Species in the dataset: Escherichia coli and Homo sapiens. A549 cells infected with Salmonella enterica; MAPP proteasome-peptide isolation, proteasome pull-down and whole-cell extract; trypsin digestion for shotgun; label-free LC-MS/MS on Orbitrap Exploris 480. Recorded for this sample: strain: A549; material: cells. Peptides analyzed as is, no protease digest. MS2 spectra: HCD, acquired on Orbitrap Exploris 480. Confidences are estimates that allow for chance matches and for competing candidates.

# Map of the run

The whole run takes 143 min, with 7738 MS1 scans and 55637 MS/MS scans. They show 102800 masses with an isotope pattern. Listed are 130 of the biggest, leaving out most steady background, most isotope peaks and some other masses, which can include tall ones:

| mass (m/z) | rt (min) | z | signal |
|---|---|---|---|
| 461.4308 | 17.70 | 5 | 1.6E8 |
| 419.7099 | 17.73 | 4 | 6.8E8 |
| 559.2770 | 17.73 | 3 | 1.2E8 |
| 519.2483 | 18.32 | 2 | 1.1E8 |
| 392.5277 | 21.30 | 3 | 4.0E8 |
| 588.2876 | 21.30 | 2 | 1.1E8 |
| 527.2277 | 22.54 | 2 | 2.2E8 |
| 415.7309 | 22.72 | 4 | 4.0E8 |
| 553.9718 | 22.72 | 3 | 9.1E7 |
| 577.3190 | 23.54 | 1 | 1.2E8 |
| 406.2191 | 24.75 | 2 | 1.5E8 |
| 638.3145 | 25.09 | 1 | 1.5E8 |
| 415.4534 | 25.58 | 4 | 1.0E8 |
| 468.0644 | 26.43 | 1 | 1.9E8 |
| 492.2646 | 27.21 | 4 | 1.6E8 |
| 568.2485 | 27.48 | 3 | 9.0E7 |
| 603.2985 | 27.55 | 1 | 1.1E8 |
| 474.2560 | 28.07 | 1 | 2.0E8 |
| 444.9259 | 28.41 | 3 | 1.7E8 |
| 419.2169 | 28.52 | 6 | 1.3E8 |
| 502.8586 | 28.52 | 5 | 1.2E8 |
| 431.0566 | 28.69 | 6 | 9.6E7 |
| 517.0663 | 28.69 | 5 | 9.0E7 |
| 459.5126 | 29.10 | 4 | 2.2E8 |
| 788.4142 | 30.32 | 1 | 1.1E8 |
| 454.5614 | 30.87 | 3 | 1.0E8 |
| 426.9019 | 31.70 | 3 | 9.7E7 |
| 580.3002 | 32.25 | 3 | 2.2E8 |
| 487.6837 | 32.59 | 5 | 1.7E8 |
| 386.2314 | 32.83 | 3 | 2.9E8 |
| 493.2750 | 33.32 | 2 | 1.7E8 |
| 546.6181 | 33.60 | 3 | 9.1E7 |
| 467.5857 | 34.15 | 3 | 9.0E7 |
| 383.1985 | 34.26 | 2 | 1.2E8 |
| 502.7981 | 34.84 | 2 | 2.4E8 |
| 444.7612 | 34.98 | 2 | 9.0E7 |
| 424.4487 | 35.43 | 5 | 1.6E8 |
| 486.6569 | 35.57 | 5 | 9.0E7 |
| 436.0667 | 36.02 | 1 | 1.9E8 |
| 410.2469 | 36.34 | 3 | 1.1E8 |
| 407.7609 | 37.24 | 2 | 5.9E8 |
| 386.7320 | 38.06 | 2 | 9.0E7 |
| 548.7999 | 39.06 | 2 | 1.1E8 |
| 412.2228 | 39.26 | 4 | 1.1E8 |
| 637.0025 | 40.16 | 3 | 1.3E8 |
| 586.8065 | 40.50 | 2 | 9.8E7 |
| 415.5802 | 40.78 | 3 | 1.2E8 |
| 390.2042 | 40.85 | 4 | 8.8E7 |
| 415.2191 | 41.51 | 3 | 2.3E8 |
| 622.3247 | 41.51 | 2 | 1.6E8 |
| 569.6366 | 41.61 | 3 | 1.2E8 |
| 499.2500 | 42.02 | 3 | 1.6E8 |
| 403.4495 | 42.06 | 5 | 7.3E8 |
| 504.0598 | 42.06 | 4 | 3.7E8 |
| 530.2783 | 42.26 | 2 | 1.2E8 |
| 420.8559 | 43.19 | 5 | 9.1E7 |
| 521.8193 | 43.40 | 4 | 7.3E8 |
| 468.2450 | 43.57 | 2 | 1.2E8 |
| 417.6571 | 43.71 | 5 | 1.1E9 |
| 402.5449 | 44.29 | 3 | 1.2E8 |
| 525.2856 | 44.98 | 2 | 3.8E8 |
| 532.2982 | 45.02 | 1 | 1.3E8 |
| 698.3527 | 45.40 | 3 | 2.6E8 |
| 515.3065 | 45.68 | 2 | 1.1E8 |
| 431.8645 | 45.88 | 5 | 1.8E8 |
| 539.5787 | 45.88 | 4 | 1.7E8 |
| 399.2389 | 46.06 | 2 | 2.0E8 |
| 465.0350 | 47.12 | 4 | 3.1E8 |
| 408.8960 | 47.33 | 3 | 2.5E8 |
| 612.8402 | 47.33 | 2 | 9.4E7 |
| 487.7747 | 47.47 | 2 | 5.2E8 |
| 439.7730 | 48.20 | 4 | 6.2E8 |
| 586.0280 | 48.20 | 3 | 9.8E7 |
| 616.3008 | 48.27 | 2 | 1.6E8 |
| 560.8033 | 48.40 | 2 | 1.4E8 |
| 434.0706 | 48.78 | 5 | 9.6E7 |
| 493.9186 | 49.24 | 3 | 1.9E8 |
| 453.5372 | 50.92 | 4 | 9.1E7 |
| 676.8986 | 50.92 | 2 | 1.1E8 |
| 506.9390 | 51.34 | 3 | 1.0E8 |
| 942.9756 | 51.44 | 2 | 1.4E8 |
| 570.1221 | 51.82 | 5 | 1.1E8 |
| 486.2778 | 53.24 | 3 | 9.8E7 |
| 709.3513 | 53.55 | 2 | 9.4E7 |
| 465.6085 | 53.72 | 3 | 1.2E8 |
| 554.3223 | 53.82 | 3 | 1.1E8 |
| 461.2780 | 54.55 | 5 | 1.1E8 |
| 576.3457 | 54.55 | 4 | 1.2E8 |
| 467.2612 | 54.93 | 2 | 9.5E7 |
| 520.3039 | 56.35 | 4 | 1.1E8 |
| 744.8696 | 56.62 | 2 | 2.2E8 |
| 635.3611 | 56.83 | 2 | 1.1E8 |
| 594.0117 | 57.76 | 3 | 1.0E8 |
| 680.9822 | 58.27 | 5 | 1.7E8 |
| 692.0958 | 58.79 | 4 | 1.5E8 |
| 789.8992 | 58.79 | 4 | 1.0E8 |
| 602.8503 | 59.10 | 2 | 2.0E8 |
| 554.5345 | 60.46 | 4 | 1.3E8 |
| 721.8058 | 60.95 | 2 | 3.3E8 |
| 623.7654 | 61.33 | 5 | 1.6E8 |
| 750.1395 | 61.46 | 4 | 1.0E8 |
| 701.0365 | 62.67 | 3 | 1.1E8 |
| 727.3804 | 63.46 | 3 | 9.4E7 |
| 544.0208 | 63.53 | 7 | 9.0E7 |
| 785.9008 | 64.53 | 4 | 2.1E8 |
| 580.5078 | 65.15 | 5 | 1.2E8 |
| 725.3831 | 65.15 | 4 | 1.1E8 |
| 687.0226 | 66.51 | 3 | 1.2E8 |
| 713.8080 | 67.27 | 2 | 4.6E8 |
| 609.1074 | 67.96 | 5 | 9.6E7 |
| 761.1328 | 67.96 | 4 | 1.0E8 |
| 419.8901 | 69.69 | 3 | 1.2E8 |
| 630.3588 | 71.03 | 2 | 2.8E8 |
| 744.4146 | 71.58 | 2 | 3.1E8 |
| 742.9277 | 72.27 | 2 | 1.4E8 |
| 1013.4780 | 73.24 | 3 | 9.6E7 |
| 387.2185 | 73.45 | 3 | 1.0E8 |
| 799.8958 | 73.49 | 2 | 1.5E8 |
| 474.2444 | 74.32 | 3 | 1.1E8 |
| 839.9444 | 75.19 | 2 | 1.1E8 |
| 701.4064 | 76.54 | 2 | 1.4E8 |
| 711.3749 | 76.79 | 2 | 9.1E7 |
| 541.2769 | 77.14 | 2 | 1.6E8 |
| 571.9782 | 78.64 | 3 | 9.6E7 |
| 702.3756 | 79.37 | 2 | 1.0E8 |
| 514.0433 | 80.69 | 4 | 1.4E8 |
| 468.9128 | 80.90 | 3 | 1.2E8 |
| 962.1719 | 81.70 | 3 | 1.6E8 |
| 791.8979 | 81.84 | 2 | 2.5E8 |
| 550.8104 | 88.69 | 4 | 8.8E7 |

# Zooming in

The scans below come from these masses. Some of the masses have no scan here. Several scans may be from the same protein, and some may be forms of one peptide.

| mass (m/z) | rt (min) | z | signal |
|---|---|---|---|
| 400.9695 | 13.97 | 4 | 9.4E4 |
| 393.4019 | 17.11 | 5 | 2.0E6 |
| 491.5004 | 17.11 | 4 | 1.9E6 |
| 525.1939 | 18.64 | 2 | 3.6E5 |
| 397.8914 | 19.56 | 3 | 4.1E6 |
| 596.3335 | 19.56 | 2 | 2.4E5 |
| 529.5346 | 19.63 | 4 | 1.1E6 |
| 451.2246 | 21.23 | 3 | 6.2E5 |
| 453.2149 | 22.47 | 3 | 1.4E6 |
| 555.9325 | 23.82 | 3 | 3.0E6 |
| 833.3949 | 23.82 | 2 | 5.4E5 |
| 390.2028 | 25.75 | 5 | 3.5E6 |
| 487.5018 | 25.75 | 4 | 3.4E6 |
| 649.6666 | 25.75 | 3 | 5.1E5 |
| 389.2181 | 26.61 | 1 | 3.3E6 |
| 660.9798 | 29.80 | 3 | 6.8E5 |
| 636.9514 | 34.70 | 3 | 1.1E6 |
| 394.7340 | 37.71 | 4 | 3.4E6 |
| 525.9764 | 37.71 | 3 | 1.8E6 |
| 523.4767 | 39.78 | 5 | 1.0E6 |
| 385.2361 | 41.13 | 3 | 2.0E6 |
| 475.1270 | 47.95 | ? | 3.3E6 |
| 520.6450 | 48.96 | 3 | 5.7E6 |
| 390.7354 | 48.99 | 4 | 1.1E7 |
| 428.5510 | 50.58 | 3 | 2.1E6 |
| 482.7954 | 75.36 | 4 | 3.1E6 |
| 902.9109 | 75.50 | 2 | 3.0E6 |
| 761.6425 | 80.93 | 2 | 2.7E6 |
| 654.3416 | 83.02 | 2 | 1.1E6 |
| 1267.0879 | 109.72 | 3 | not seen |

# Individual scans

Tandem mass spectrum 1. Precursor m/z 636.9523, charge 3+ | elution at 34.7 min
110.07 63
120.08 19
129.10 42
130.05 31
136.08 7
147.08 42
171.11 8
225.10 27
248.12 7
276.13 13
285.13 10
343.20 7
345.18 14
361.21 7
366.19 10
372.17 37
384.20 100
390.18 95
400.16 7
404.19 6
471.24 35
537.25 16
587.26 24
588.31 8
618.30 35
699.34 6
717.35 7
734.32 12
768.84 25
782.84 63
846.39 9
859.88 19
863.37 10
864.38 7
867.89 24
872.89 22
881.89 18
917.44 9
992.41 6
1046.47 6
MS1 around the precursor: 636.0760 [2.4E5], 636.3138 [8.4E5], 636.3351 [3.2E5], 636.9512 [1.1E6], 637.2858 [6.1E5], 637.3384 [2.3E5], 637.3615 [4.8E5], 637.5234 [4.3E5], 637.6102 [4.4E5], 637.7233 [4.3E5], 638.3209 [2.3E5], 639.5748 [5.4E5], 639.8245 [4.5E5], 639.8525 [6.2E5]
Putative peptide: PRSMDFEEAERSEPTQ
Confidence: 99%
Matched peaks:
* 120.08 = imm. F
* 130.05 = y1-NH3+
* 147.08 = y1+
* 248.12 = y2+
* 285.13 = b5-H2O++
* 345.18 = y3+
* 587.26 = b5+
* 699.34 = y6-H2O+
* 717.35 = y6+
* 734.32 = b6+
* 782.84 = b13++
* 846.39 = y7+
* 863.37 = b7+
* 872.89 = b15-H2O++
* 881.89 = b15++
* 917.44 = y8+
* 992.41 = b8+
* 1046.47 = y9+

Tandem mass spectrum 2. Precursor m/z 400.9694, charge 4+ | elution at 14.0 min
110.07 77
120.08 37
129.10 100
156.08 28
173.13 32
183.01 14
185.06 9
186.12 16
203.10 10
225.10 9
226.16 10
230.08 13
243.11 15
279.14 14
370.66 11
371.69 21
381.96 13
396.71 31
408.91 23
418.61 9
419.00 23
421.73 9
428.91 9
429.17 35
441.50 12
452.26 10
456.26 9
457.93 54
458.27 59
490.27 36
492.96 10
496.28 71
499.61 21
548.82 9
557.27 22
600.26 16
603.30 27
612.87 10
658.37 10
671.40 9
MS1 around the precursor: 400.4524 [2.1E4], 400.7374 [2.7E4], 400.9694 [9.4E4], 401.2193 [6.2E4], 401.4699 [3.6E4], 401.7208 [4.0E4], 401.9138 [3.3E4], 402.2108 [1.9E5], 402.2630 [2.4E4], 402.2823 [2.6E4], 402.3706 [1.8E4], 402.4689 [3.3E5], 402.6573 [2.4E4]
Putative peptide: NDFKRVVGKKGESH
Confidence: 99%
Matched peaks:
* 110.07 = imm. H
* 120.08 = imm. F
* 156.08 = y1+
* 186.12 = GK internal
* 225.10 = y2-H2O+
* 230.08 = b2+
* 243.11 = y2+
* 279.14 = y5++
* 371.69 = y7++
* 396.71 = prec-NH3++++
* 408.91 = y11+++
* 421.73 = b7-NH3++
* 429.17 = y4+
* 457.93 = y12+++
* 458.27 = y12+++ M+1
* 496.28 = y13+++
* 548.82 = y10++
* 557.27 = y5+
* 612.87 = y11++

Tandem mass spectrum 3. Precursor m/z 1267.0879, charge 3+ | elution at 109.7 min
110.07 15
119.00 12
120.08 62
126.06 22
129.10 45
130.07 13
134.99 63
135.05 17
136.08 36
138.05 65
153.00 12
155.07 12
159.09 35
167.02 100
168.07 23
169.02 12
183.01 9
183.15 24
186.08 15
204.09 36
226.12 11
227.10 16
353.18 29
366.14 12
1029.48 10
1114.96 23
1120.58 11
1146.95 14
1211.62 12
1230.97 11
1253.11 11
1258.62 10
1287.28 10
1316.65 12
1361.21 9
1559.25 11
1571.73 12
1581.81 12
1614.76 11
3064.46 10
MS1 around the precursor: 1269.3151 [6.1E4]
Putative peptide: no peptide assigned

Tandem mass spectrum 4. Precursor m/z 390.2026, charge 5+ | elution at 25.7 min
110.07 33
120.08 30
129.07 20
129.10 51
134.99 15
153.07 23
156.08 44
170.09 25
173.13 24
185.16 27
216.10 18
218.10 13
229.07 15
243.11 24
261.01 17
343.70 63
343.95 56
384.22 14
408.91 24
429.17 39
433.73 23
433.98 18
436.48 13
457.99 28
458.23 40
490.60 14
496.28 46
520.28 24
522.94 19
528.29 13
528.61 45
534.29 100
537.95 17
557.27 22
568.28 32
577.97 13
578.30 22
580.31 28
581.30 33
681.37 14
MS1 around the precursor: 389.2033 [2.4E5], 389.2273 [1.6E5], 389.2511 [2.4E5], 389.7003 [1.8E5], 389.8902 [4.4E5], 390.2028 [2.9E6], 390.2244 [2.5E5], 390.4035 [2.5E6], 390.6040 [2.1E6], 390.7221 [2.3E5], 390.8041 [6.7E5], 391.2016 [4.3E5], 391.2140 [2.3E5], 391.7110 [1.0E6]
Against scan 2, this peptide measures about 346.13 Da heavier. The peaks in common include that scan's y1+, y2+, y4+, y5+, y11+++ and y13+++.
Putative peptide: TNMNDFKRVVGKKGESH
Confidence: 99%
Matched peaks:
* 110.07 = imm. H
* 120.08 = imm. F
* 156.08 = y1+
* 216.10 = b2+
* 243.11 = y2+
* 408.91 = y11+++
* 429.17 = y4+
* 496.28 = y13+++
* 534.29 = y14+++
* 557.27 = y5+
* 577.97 = y15+++
* 578.30 = y15+++ M+1

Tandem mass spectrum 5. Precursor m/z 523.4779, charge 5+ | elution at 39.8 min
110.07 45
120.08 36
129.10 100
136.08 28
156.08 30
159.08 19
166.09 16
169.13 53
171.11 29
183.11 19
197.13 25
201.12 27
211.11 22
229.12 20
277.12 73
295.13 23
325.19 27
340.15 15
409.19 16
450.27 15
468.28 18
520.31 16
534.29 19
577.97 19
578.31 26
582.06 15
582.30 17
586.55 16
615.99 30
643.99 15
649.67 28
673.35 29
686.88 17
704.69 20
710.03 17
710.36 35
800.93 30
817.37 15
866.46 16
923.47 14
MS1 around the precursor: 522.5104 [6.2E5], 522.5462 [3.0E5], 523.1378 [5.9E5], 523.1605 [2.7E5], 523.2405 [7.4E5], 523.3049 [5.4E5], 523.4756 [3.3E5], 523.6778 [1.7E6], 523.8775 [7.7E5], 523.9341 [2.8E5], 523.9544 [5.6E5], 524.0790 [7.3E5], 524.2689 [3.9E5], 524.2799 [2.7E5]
Relative to scan 4, the neutral mass is about 666.38 Da heavier. Shared peaks include scan 4's y1+, y14+++ and y15+++.
Putative peptide: IGTPVQATNMNDFKRVVGKKGESH
Confidence: 90%
Matched peaks:
* 110.07 = imm. H
* 120.08 = imm. F
* 156.08 = y1+
* 171.11 = b2+
* 325.19 = PVQ internal
* 450.27 = b5-H2O+
* 468.28 = b5+
* 534.29 = y14+++
* 577.97 = y15+++
* 578.31 = y15+++ M+1
* 615.99 = y16+++
* 649.67 = y17+++
* 673.35 = y18+++
* 800.93 = y14++
* 866.46 = y15++
* 923.47 = y16++

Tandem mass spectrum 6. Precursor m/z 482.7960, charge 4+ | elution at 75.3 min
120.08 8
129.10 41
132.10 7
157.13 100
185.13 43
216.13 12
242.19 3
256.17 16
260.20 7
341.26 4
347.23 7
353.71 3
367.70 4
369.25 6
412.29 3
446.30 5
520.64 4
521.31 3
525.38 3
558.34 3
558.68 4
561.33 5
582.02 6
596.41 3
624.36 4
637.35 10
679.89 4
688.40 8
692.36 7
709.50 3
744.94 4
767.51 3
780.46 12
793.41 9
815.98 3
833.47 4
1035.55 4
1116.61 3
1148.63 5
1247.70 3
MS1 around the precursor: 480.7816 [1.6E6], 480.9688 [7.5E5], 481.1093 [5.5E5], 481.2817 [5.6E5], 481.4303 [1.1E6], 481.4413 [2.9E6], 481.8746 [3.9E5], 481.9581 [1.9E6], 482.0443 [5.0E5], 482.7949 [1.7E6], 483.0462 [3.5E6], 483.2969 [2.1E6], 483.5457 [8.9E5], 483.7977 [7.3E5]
Putative peptide: ALALAIKVLNKTMDVSKL
Confidence: 99%
Matched peaks:
* 132.10 = y1+
* 157.13 = a2+
* 185.13 = b2+
* 216.13 = SK internal
* 242.19 = y2-H2O+
* 256.17 = b3+
* 260.20 = y2+
* 341.26 = a4+
* 347.23 = y3+
* 369.25 = b4+
* 412.29 = AIKV internal
* 446.30 = y4+
* 520.64 = y14+++
* 558.34 = y15+++
* 558.68 = y15+++ M+1
* 561.33 = y5+
* 582.02 = y16+++
* 624.36 = y11++
* 679.89 = y12-NH3++
* 688.40 = y12++
* 692.36 = y6+
* 744.94 = y13++
* 780.46 = y14++
* 793.41 = y7+
* 1035.55 = y9+
* 1148.63 = y10+
* 1247.70 = y11+

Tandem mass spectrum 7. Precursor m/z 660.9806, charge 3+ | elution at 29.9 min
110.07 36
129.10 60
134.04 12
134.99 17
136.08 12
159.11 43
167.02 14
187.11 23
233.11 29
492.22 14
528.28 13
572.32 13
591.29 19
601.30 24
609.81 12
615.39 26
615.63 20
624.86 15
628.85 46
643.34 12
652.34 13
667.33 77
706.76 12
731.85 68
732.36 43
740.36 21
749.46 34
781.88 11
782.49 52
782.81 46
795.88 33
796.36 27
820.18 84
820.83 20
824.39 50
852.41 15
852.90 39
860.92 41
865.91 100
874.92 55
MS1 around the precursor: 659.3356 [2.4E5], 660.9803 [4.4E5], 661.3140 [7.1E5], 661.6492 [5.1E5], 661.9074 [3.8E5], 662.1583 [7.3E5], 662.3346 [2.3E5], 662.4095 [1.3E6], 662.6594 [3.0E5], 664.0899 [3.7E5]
Putative peptide: LSDREQRAVYDEQGTVD
Confidence: 99%
Matched peaks:
* 134.04 = y1+
* 136.08 = imm. Y
* 233.11 = y2+
* 528.28 = b9++
* 601.30 = b5+
* 609.81 = b10++
* 667.33 = b11++
* 731.85 = b12++
* 795.88 = b13++
* 824.39 = b14++
* 865.91 = b15-H2O++
* 874.92 = b15++

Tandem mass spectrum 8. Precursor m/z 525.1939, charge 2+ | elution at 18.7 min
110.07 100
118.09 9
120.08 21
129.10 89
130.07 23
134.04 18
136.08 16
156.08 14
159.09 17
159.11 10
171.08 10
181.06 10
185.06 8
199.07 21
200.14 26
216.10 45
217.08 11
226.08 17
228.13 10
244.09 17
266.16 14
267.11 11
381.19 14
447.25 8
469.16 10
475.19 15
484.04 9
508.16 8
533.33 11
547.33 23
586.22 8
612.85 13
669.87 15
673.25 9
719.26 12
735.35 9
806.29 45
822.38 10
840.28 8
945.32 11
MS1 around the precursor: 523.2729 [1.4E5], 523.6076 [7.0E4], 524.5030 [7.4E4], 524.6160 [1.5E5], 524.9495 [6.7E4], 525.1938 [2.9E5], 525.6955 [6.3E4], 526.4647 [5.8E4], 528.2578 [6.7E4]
Putative peptide: NESDEHGFD
Confidence: 99%
Matched peaks:
* 110.07 = imm. H
* 120.08 = imm. F
* 134.04 = y1+
* 216.10 = a2+
* 226.08 = b2-H2O+
* 244.09 = b2+
* 469.16 = SDEH internal
* 475.19 = y4+
* 586.22 = y5-H2O+
* 719.26 = y6+
* 806.29 = y7+

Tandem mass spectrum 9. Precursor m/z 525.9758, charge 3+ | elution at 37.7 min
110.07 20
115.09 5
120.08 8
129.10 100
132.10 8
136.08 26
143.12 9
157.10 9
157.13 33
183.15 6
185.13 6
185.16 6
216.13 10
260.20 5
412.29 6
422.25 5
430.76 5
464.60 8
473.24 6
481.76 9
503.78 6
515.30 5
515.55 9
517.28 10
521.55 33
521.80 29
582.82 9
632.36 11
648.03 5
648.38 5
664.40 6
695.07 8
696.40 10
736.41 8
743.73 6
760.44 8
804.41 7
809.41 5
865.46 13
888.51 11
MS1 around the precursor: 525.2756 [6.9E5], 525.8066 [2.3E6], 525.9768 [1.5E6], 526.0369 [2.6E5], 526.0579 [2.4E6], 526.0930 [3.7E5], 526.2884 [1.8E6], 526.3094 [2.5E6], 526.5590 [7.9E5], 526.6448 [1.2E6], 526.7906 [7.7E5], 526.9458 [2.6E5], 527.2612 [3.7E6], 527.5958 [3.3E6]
Against scan 6, this peptide measures about 352.25 Da lighter. Shared peaks include scan 6's b2+, y1+ and y2+. Moved by the same mass, divided by the ion's charge: that scan's y16+++ to 464.60 (y12+++ here).
Putative peptide: AIKVLNKTM[+15.9949]DVSKL
Confidence: 90%
Matched peaks:
* 132.10 = y1+
* 157.13 = a2+
* 185.13 = b2+
* 260.20 = y2+
* 412.29 = b4+
* 464.60 = y12+++
* 582.82 = y10++
* 632.36 = y11++
* 664.40 = y12-CH4SO++
* 696.40 = y12++
* 809.41 = y7+

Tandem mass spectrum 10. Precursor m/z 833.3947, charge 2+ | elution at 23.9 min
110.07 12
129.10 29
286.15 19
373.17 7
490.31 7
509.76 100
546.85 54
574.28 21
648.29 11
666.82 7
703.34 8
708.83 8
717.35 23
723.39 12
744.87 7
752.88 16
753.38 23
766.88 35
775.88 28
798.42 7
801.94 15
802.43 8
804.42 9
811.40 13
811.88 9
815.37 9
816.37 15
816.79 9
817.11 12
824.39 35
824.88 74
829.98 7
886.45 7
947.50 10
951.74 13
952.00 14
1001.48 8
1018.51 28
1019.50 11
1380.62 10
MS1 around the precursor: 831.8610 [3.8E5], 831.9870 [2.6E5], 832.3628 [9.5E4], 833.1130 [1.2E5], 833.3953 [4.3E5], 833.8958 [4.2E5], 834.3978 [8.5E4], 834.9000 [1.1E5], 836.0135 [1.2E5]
Relative to scan 7, the neutral mass is about 315.15 Da lighter. Moved by the same mass, divided by the ion's charge: scan 7's b5+ to 286.15 (b2+ here), b11++ to 509.76 (b8++ here), b12++ to 574.28 (b9++ here), b14++ to 666.82 (b11++ here), b15++ to 717.35 (b12++ here).
Putative peptide: REQRAVYDEQGTVD
Confidence: 90%
Matched peaks:
* 286.15 = b2+
* 373.17 = y4-H2O+
* 509.76 = b8++
* 574.28 = b9++
* 648.29 = y6+
* 666.82 = b11++
* 708.83 = b12-NH3++
* 717.35 = b12++
* 723.39 = b6-NH3+
* 766.88 = b13++
* 824.39 = prec-H2O++
* 824.88 = prec-NH3++
* 886.45 = b7-NH3+
* 1001.48 = b8-NH3+
* 1018.51 = b8+

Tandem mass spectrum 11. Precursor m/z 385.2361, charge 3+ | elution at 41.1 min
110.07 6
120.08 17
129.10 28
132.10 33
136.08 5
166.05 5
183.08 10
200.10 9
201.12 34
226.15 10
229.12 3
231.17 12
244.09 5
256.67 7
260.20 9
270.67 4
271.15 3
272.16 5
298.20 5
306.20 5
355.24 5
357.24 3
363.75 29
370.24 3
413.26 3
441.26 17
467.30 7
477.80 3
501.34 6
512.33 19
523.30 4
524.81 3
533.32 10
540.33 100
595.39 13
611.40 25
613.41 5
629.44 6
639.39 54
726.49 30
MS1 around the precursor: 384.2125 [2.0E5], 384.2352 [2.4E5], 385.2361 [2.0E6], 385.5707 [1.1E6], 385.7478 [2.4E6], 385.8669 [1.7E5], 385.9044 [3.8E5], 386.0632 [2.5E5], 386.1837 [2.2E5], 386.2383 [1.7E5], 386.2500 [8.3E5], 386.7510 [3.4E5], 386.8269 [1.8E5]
Putative peptide: AQDIPKLQKL
Confidence: 98%
Matched peaks:
* 132.10 = y1+
* 183.08 = b2-NH3+
* 200.10 = b2+
* 260.20 = y2+
* 355.24 = y6-NH3++
* 363.75 = y6++
* 370.24 = y3-H2O+
* 467.30 = PKLQ internal
* 477.80 = y8++
* 501.34 = y4+
* 533.32 = y9-NH3++
* 595.39 = PKLQK internal
* 629.44 = y5+
* 726.49 = y6+

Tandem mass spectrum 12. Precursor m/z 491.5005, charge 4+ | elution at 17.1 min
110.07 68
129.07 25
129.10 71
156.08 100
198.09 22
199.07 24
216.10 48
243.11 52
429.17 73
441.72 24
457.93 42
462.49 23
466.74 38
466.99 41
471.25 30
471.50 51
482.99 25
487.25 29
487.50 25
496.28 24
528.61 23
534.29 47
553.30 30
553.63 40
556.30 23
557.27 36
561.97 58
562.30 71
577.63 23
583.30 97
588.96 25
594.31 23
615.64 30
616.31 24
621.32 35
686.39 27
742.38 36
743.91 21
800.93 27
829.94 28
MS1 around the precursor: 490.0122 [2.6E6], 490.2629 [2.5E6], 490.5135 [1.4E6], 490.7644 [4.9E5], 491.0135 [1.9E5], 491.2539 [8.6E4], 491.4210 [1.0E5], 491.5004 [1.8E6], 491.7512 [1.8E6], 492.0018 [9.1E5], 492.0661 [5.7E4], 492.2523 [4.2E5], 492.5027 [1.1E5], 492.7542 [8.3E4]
Against scan 4, this peptide measures about 16.00 Da heavier. Shared peaks include that scan's b2+, y1+, y2+, y4+, y5+, y13+++ and y14+++. Moved by the same mass, divided by the ion's charge: scan 4's y15+++ to 583.30.
Putative peptide: TNM[+15.9949]NDFKRVVGKKGESH
Confidence: 99%
Matched peaks:
* 110.07 = imm. H
* 156.08 = y1+
* 198.09 = b2-H2O+
* 199.07 = b2-NH3+
* 216.10 = b2+
* 243.11 = y2+
* 429.17 = y4+
* 487.25 = prec-NH3++++
* 487.50 = prec-NH3++++ M+1
* 496.28 = y13+++
* 534.29 = y14+++
* 557.27 = y5+
* 583.30 = y15+++
* 621.32 = y16+++
* 686.39 = y12++
* 742.38 = y7+
* 743.91 = y13++
* 800.93 = y14++

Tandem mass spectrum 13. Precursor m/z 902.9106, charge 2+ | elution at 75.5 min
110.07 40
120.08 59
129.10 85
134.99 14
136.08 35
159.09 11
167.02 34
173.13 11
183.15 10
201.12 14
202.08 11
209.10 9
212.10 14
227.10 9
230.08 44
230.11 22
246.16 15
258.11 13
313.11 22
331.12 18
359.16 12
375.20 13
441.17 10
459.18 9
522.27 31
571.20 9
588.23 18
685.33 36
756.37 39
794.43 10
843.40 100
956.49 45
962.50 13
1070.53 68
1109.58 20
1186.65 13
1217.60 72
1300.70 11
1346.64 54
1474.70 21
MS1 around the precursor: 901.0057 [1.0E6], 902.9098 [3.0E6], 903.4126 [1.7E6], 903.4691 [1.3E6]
Putative peptide: NDTQEFNLSAYFERA
Confidence: 99%
Matched peaks:
* 120.08 = imm. F
* 136.08 = imm. Y
* 173.13 = LS-CO internal
* 201.12 = LS internal
* 202.08 = a2+
* 212.10 = TQ-H2O internal
* 230.08 = b2+
* 230.11 = TQ internal
* 246.16 = y2+
* 258.11 = QE internal
* 313.11 = b3-H2O+
* 331.12 = b3+
* 359.16 = TQE internal
* 375.20 = y3+
* 441.17 = b4-H2O+
* 459.18 = b4+
* 522.27 = y4+
* 571.20 = b5-NH3+
* 588.23 = b5+
* 685.33 = y5+
* 756.37 = y6+
* 843.40 = y7+
* 956.49 = y8+
* 1070.53 = y9+
* 1217.60 = y10+
* 1346.64 = y11+
* 1474.70 = y12+

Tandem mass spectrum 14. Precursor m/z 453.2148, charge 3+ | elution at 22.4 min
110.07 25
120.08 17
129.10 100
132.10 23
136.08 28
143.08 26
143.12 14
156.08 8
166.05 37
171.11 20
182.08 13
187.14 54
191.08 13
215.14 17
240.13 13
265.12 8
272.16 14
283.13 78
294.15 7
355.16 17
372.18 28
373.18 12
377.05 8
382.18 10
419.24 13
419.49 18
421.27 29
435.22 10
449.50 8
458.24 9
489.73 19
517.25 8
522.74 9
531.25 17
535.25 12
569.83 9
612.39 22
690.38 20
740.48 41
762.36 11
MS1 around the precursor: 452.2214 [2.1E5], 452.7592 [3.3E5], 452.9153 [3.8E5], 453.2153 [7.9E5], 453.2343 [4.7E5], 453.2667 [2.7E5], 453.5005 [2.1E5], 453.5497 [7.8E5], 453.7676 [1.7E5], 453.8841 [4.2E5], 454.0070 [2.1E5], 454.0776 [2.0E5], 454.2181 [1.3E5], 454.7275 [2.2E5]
Putative peptide: KQDYKEGEM[+15.9949]TL
Confidence: 90%
Matched peaks:
* 120.08 = b2-H2O++
* 132.10 = y1+
* 136.08 = imm. Y
* 215.14 = y2-H2O+
* 240.13 = b2-NH3+
* 355.16 = b3-NH3+
* 372.18 = b3+
* 489.73 = b8++
* 517.25 = b4-H2O+
* 535.25 = b4+

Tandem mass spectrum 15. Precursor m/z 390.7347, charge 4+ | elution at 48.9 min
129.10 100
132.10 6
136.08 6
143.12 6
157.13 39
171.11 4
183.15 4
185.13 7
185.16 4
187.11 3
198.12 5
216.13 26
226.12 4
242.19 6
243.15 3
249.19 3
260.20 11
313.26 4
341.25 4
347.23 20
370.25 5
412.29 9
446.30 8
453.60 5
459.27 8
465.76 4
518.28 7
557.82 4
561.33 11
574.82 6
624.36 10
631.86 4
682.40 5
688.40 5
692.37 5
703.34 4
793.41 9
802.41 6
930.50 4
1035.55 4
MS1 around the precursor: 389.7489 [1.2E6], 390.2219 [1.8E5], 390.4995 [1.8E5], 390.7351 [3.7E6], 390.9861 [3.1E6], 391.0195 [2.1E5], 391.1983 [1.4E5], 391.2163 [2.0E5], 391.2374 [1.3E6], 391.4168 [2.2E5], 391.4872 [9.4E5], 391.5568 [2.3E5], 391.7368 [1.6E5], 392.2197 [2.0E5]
Relative to scan 9, the neutral mass is about 16.00 Da lighter. Recurring here: that scan's b2+, b4+, y1+ and y2+. Shifted by that mass, divided by the ion's charge: that scan's y7+ to 793.41, y10++ to 574.82, y11++ to 624.36, y12++ to 688.40, y12+++ to 459.27.
Putative peptide: AIKVLNKTMDVSKL
Confidence: 99%
Matched peaks:
* 132.10 = y1+
* 157.13 = a2+
* 185.13 = b2+
* 187.11 = VS internal
* 198.12 = SK-H2O internal
* 216.13 = SK internal
* 242.19 = y2-H2O+
* 243.15 = NK internal
* 260.20 = y2+
* 341.25 = IKV internal
* 347.23 = y3+
* 412.29 = b4+
* 446.30 = y4+
* 459.27 = y12+++
* 518.28 = y9++
* 557.82 = b10++
* 561.33 = y5+
* 574.82 = y10++
* 624.36 = y11++
* 688.40 = y12++
* 692.37 = y6+
* 793.41 = y7+
* 1035.55 = y9+

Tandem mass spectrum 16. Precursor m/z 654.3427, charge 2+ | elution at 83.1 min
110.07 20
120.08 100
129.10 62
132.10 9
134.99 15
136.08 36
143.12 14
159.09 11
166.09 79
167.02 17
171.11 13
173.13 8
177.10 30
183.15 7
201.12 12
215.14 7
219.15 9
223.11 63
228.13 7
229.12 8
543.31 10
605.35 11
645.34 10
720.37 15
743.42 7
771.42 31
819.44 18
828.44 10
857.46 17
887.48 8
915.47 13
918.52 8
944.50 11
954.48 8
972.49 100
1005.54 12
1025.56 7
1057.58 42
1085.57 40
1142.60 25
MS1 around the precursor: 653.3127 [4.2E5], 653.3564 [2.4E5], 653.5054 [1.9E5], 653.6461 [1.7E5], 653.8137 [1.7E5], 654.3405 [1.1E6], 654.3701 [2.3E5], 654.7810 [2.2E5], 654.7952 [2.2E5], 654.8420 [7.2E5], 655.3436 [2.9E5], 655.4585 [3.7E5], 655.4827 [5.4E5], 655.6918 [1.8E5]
Putative peptide: RLSWLDGSGLGF
Confidence: 99%
Matched peaks:
* 120.08 = imm. F
* 143.12 = GL-CO internal
* 159.09 = imm. W
* 166.09 = y1+
* 171.11 = GL internal
* 173.13 = LS-CO internal
* 201.12 = LS internal
* 223.11 = y2+
* 228.13 = GLG internal
* 229.12 = LD internal
* 543.31 = b4+
* 645.34 = prec-H2O++
* 743.42 = a6+
* 771.42 = b6+
* 828.44 = b7+
* 887.48 = a8+
* 915.47 = b8+
* 944.50 = a9+
* 954.48 = b9-H2O+
* 972.49 = b9+
* 1057.58 = a10+
* 1085.57 = b10+
* 1142.60 = b11+

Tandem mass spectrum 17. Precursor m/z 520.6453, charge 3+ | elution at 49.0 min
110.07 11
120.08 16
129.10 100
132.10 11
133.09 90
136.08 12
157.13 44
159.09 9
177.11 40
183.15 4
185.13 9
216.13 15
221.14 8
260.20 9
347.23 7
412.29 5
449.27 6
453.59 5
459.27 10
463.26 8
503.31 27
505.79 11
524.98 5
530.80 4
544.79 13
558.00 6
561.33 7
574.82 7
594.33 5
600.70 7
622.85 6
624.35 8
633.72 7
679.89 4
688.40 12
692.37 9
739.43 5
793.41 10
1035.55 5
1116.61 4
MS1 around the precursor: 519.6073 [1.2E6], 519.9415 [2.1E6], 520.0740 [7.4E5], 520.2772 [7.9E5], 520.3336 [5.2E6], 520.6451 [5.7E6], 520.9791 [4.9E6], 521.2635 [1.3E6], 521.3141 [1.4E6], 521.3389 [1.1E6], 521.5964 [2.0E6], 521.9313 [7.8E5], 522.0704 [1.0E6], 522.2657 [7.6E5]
Same neutral mass as scan 15, at another charge and at about the same time. Recurring here: scan 15's y3+, y5+, y6+, y7+, y9+, y10++, y11++ and y12++.
Putative peptide: AIKVLNKTMDVSKL
Confidence: 99%
Matched peaks:
* 132.10 = y1+
* 157.13 = a2+
* 185.13 = b2+
* 260.20 = y2+
* 347.23 = y3+
* 412.29 = b4+
* 561.33 = y5+
* 574.82 = y10++
* 624.35 = y11++
* 679.89 = y12-NH3++
* 688.40 = y12++
* 692.37 = y6+
* 793.41 = y7+
* 1035.55 = y9+

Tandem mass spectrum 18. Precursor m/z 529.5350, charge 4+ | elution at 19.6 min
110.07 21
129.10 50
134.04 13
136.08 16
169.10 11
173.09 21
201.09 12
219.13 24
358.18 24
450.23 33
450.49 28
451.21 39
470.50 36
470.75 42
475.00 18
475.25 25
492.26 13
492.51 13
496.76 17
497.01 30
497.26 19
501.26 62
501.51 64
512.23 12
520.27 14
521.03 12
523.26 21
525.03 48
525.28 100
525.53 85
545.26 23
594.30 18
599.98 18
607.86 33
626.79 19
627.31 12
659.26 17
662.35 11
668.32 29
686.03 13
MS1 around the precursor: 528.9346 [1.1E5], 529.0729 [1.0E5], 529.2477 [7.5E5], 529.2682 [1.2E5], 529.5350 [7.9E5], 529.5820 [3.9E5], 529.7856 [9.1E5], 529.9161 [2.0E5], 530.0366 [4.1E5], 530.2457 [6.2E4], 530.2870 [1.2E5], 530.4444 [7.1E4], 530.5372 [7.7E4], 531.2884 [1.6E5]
Putative peptide: RREASDGEVRRGYHKVSL
Confidence: 60%
Matched peaks:
* 110.07 = imm. H
* 136.08 = imm. Y
* 219.13 = y2+
* 358.18 = b6++
* 451.21 = b8++
* 525.03 = prec-H2O++++
* 525.28 = prec-NH3++++
* 525.53 = prec-NH3++++ M+1
* 599.98 = b15+++
* 607.86 = y10++

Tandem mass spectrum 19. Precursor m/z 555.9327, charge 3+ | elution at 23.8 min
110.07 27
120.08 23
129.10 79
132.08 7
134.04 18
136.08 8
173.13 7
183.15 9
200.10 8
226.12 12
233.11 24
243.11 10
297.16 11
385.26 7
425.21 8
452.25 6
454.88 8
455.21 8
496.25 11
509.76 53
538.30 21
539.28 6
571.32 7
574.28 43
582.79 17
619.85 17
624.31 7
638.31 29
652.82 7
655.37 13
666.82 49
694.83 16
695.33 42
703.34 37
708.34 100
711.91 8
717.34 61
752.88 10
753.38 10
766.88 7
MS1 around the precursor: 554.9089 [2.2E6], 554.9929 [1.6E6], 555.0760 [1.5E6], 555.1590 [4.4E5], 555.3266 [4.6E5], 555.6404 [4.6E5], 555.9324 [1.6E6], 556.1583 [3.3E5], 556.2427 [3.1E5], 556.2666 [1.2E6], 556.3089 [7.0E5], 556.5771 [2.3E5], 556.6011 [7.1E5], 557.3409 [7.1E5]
Same neutral mass as scan 10, in a different charge state and at about the same time. Shared peaks include that scan's b8++, b9++, b11++, b12++ and b13++.
Putative peptide: REQRAVYDEQGTVD
Confidence: 99%
Matched peaks:
* 134.04 = y1+
* 136.08 = imm. Y
* 233.11 = y2+
* 452.25 = b7++
* 509.76 = b8++
* 574.28 = b9++
* 638.31 = b10++
* 666.82 = b11++
* 708.34 = b12-H2O++
* 717.34 = b12++
* 766.88 = b13++

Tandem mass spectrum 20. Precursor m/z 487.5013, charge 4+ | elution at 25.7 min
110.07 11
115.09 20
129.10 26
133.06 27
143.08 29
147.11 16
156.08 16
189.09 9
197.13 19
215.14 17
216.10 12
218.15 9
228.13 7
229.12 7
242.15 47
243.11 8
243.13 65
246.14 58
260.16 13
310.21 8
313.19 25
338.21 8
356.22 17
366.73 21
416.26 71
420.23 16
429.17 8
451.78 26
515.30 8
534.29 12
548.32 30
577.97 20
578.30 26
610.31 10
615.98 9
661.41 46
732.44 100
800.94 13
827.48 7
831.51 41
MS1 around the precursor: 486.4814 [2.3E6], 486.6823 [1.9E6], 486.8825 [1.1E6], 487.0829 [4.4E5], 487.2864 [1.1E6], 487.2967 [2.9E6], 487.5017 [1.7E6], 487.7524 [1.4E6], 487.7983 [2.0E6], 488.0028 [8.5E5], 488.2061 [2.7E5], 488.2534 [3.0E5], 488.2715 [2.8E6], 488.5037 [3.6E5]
The same neutral mass as scan 4, in a different charge state and at about the same time. Recurring here: that scan's b2+, y1+, y2+, y4+, y14+++ and y15+++.
Putative peptide: TNMNDFKRVVGKKGESH
Confidence: 90%
Matched peaks:
* 110.07 = imm. H
* 156.08 = y1+
* 216.10 = b2+
* 243.11 = y2+
* 429.17 = y4+
* 534.29 = y14+++
* 577.97 = y15+++
* 578.30 = y15+++ M+1
* 615.98 = y16+++
* 800.94 = y14++

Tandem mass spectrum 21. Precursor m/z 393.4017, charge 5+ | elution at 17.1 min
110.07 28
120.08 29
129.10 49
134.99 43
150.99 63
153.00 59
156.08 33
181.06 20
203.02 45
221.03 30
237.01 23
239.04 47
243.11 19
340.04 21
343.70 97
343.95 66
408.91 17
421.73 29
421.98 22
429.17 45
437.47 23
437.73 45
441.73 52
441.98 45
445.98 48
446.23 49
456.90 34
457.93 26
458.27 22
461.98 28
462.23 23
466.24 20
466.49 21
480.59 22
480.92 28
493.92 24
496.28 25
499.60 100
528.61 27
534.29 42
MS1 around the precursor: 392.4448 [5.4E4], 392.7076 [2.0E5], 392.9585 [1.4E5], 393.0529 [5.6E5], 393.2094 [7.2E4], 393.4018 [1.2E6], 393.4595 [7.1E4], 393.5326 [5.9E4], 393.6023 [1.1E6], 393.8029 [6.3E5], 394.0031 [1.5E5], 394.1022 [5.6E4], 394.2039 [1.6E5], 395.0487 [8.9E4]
The same neutral mass as scan 12, in a different charge state and at about the same time. Shared peaks include scan 12's y1+, y2+, y4+, y13+++ and y14+++.
Putative peptide: TNM[+15.9949]NDFKRVVGKKGESH
Confidence: 90%
Matched peaks:
* 110.07 = imm. H
* 120.08 = imm. F
* 156.08 = y1+
* 243.11 = y2+
* 408.91 = y11+++
* 429.17 = y4+
* 457.93 = y12+++
* 496.28 = y13+++
* 534.29 = y14+++

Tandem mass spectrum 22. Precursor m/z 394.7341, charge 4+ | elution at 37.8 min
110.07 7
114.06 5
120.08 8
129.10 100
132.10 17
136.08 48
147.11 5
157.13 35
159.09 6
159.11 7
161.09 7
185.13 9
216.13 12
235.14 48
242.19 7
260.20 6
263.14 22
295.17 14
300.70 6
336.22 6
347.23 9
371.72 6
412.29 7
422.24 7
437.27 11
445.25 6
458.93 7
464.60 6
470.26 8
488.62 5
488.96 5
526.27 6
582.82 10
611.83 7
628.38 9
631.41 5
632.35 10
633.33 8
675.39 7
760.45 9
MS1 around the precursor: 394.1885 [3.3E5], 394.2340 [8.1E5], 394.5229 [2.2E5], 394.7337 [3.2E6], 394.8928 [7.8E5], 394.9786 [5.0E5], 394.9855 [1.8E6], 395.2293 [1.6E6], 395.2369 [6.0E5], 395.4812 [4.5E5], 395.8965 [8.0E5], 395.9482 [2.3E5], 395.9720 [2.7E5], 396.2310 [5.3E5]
The same neutral mass as scan 9, in a different charge state and at about the same time. Shared peaks include scan 9's b2+, b4+, y1+, y2+, y10++, y11++ and y12+++.
Putative peptide: AIKVLNKTM[+15.9949]DVSKL
Confidence: 99%
Matched peaks:
* 132.10 = y1+
* 157.13 = a2+
* 185.13 = b2+
* 242.19 = y2-H2O+
* 260.20 = y2+
* 347.23 = y3+
* 412.29 = b4+
* 464.60 = y12+++
* 526.27 = y9++
* 582.82 = y10++
* 632.35 = y11++

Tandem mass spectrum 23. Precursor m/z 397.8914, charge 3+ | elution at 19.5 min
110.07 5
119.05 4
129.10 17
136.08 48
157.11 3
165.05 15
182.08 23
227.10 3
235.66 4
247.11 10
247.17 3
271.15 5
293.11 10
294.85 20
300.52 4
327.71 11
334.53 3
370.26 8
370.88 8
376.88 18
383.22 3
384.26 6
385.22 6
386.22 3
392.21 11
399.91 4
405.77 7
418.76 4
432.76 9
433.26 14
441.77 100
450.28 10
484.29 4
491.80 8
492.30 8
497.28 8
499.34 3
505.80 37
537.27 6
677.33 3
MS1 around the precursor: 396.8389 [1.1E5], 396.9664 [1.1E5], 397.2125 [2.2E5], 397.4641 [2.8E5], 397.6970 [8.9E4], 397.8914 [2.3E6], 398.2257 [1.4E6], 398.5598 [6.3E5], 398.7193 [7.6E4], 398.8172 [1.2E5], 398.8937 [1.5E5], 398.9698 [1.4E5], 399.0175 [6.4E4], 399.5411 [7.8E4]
Putative peptide: RNKVRIDQY
Confidence: 99%
Matched peaks:
* 136.08 = imm. Y
* 182.08 = y1+
* 271.15 = b2+
* 293.11 = y2-NH3+
* 327.71 = b5++
* 384.26 = b6++
* 385.22 = RID internal
* 392.21 = prec-NH3+++
* 432.76 = b7-H2O++
* 433.26 = b7-NH3++
* 441.77 = b7++
* 497.28 = b8-NH3++
* 505.80 = b8++
* 677.33 = y5-NH3+

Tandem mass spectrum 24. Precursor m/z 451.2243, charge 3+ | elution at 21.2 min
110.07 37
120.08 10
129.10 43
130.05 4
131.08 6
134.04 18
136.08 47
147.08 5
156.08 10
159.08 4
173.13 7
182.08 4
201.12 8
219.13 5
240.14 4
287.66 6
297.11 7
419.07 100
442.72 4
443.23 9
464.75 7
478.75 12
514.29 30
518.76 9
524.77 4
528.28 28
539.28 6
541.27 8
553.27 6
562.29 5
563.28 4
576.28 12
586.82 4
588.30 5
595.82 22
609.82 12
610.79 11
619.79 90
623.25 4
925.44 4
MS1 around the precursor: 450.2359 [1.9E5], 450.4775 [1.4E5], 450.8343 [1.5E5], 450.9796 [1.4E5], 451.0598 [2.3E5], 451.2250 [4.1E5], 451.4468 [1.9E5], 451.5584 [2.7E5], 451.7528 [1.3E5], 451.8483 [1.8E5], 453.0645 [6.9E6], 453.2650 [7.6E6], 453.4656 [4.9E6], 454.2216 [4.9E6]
Relative to scan 7, this peptide measures about 629.27 Da lighter. The peaks in common include that scan's b9++, b10++ and y1+.
Putative peptide: LSDREQRAVYD
Confidence: 99%
Matched peaks:
* 134.04 = y1+
* 136.08 = imm. Y
* 173.13 = a2+
* 201.12 = b2+
* 297.11 = y2+
* 443.23 = b7++
* 478.75 = b8++
* 518.76 = y8++
* 528.28 = b9++
* 576.28 = y9++
* 609.82 = b10++
* 610.79 = y10-H2O++
* 619.79 = y10++

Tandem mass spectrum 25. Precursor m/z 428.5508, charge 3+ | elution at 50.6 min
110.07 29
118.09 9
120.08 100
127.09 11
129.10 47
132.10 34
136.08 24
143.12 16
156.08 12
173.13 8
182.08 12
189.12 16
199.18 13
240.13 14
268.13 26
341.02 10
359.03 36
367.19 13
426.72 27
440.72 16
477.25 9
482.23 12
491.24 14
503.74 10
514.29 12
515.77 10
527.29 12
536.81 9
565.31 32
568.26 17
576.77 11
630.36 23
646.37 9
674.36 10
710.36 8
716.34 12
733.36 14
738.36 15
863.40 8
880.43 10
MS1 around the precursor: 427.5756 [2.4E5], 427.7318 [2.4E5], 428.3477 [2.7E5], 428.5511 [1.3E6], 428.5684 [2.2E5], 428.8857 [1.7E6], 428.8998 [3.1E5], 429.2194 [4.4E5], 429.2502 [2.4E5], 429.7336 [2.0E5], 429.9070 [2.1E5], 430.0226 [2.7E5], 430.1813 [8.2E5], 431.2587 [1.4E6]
Putative peptide: KDREGFFTNGL
Confidence: 99%
Matched peaks:
* 120.08 = imm. F
* 132.10 = y1+
* 189.12 = y2+
* 367.19 = b6++
* 440.72 = b7++
* 482.23 = b8-H2O++
* 491.24 = b8++
* 568.26 = b10-NH3++
* 576.77 = b10++
* 716.34 = b6-NH3+
* 733.36 = b6+
* 863.40 = b7-NH3+
* 880.43 = b7+

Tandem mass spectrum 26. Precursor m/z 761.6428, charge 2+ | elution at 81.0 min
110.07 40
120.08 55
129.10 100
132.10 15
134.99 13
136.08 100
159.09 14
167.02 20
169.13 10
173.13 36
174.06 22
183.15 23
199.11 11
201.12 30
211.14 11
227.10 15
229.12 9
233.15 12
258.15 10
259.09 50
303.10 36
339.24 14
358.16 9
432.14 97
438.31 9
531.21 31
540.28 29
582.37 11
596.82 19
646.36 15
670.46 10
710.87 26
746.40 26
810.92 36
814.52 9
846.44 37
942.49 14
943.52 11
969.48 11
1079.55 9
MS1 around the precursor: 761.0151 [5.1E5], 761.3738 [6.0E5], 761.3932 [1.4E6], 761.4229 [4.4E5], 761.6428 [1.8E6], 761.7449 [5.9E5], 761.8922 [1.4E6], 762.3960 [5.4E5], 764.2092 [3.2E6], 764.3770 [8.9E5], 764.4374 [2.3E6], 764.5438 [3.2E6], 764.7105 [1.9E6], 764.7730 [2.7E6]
Putative peptide: not identified

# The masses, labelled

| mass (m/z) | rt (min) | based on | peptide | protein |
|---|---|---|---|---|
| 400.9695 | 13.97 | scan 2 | NDFKRVVGKKGESH | TXNL1 |
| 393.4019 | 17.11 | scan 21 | TNM[+15.9949]NDFKRVVGKKGESH | TXNL1 |
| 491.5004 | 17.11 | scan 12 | TNM[+15.9949]NDFKRVVGKKGESH | TXNL1 |
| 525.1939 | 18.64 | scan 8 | NESDEHGFD | TXNL1 |
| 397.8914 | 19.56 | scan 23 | RNKVRIDQY | TXNL1 |
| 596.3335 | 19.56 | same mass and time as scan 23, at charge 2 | RNKVRIDQY | TXNL1 |
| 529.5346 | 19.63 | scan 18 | RREASDGEVRRGYHKVSL (uncertain) | DNAJC9, if the peptide is right |
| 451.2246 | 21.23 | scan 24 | LSDREQRAVYD | DNAJC9 |
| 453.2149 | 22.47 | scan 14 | KQDYKEGEM[+15.9949]TL | PSMA4 |
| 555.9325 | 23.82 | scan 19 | REQRAVYDEQGTVD | DNAJC9 |
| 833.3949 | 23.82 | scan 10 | REQRAVYDEQGTVD | DNAJC9 |
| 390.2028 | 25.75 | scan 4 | TNMNDFKRVVGKKGESH | TXNL1 |
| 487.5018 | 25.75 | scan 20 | TNMNDFKRVVGKKGESH | TXNL1 |
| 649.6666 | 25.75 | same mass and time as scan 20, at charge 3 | TNMNDFKRVVGKKGESH | TXNL1 |
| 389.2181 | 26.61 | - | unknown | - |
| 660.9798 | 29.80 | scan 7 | LSDREQRAVYDEQGTVD | DNAJC9 |
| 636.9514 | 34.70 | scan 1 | PRSMDFEEAERSEPTQ | TXNL1 |
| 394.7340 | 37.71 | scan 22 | AIKVLNKTM[+15.9949]DVSKL | PSMA4 |
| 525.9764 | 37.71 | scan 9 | AIKVLNKTM[+15.9949]DVSKL | PSMA4 |
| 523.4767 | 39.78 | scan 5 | IGTPVQATNMNDFKRVVGKKGESH | TXNL1 |
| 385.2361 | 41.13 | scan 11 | AQDIPKLQKL | DUSP3 |
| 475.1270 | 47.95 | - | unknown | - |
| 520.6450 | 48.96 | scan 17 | AIKVLNKTMDVSKL | PSMA4 |
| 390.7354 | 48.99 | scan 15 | AIKVLNKTMDVSKL | PSMA4 |
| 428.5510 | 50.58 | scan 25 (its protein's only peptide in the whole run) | KDREGFFTNGL | PFN2 (rests on one peptide) |
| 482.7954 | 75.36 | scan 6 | ALALAIKVLNKTMDVSKL | PSMA4 |
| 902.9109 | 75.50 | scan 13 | NDTQEFNLSAYFERA | DUSP3 |
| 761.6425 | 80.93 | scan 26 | unknown | - |
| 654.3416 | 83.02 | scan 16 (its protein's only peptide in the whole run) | RLSWLDGSGLGF | CLNS1A (rests on one peptide) |
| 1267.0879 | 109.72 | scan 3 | unknown | - |

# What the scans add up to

- Scans 1, 2, 4, 5, 8, 12, 20, 21 and 23: 6 peptides of Thioredoxin-like protein 1 (TXNL1, O43396). These scans cover residues 83-91, 139-147, 201-216 and 266-289 of its 289 residues.
- Scans 6, 9, 14, 15, 17 and 22: 3 peptides of Proteasome subunit alpha type-4 (PSMA4, P25789). These scans cover residues 176-186 and 189-206 of its 261 residues.
- Scans 7, 10, 19 and 24: 3 peptides of DnaJ homolog subfamily C member 9 (DNAJC9, Q8WXX5). These scans cover residues 69-85 of its 260 residues. Scan 18 may belong here too.
- Scans 11 and 13: 2 peptides of Dual specificity protein phosphatase 3 (DUSP3, P51452). These scans cover residues 45-54 and 91-105 of its 185 residues.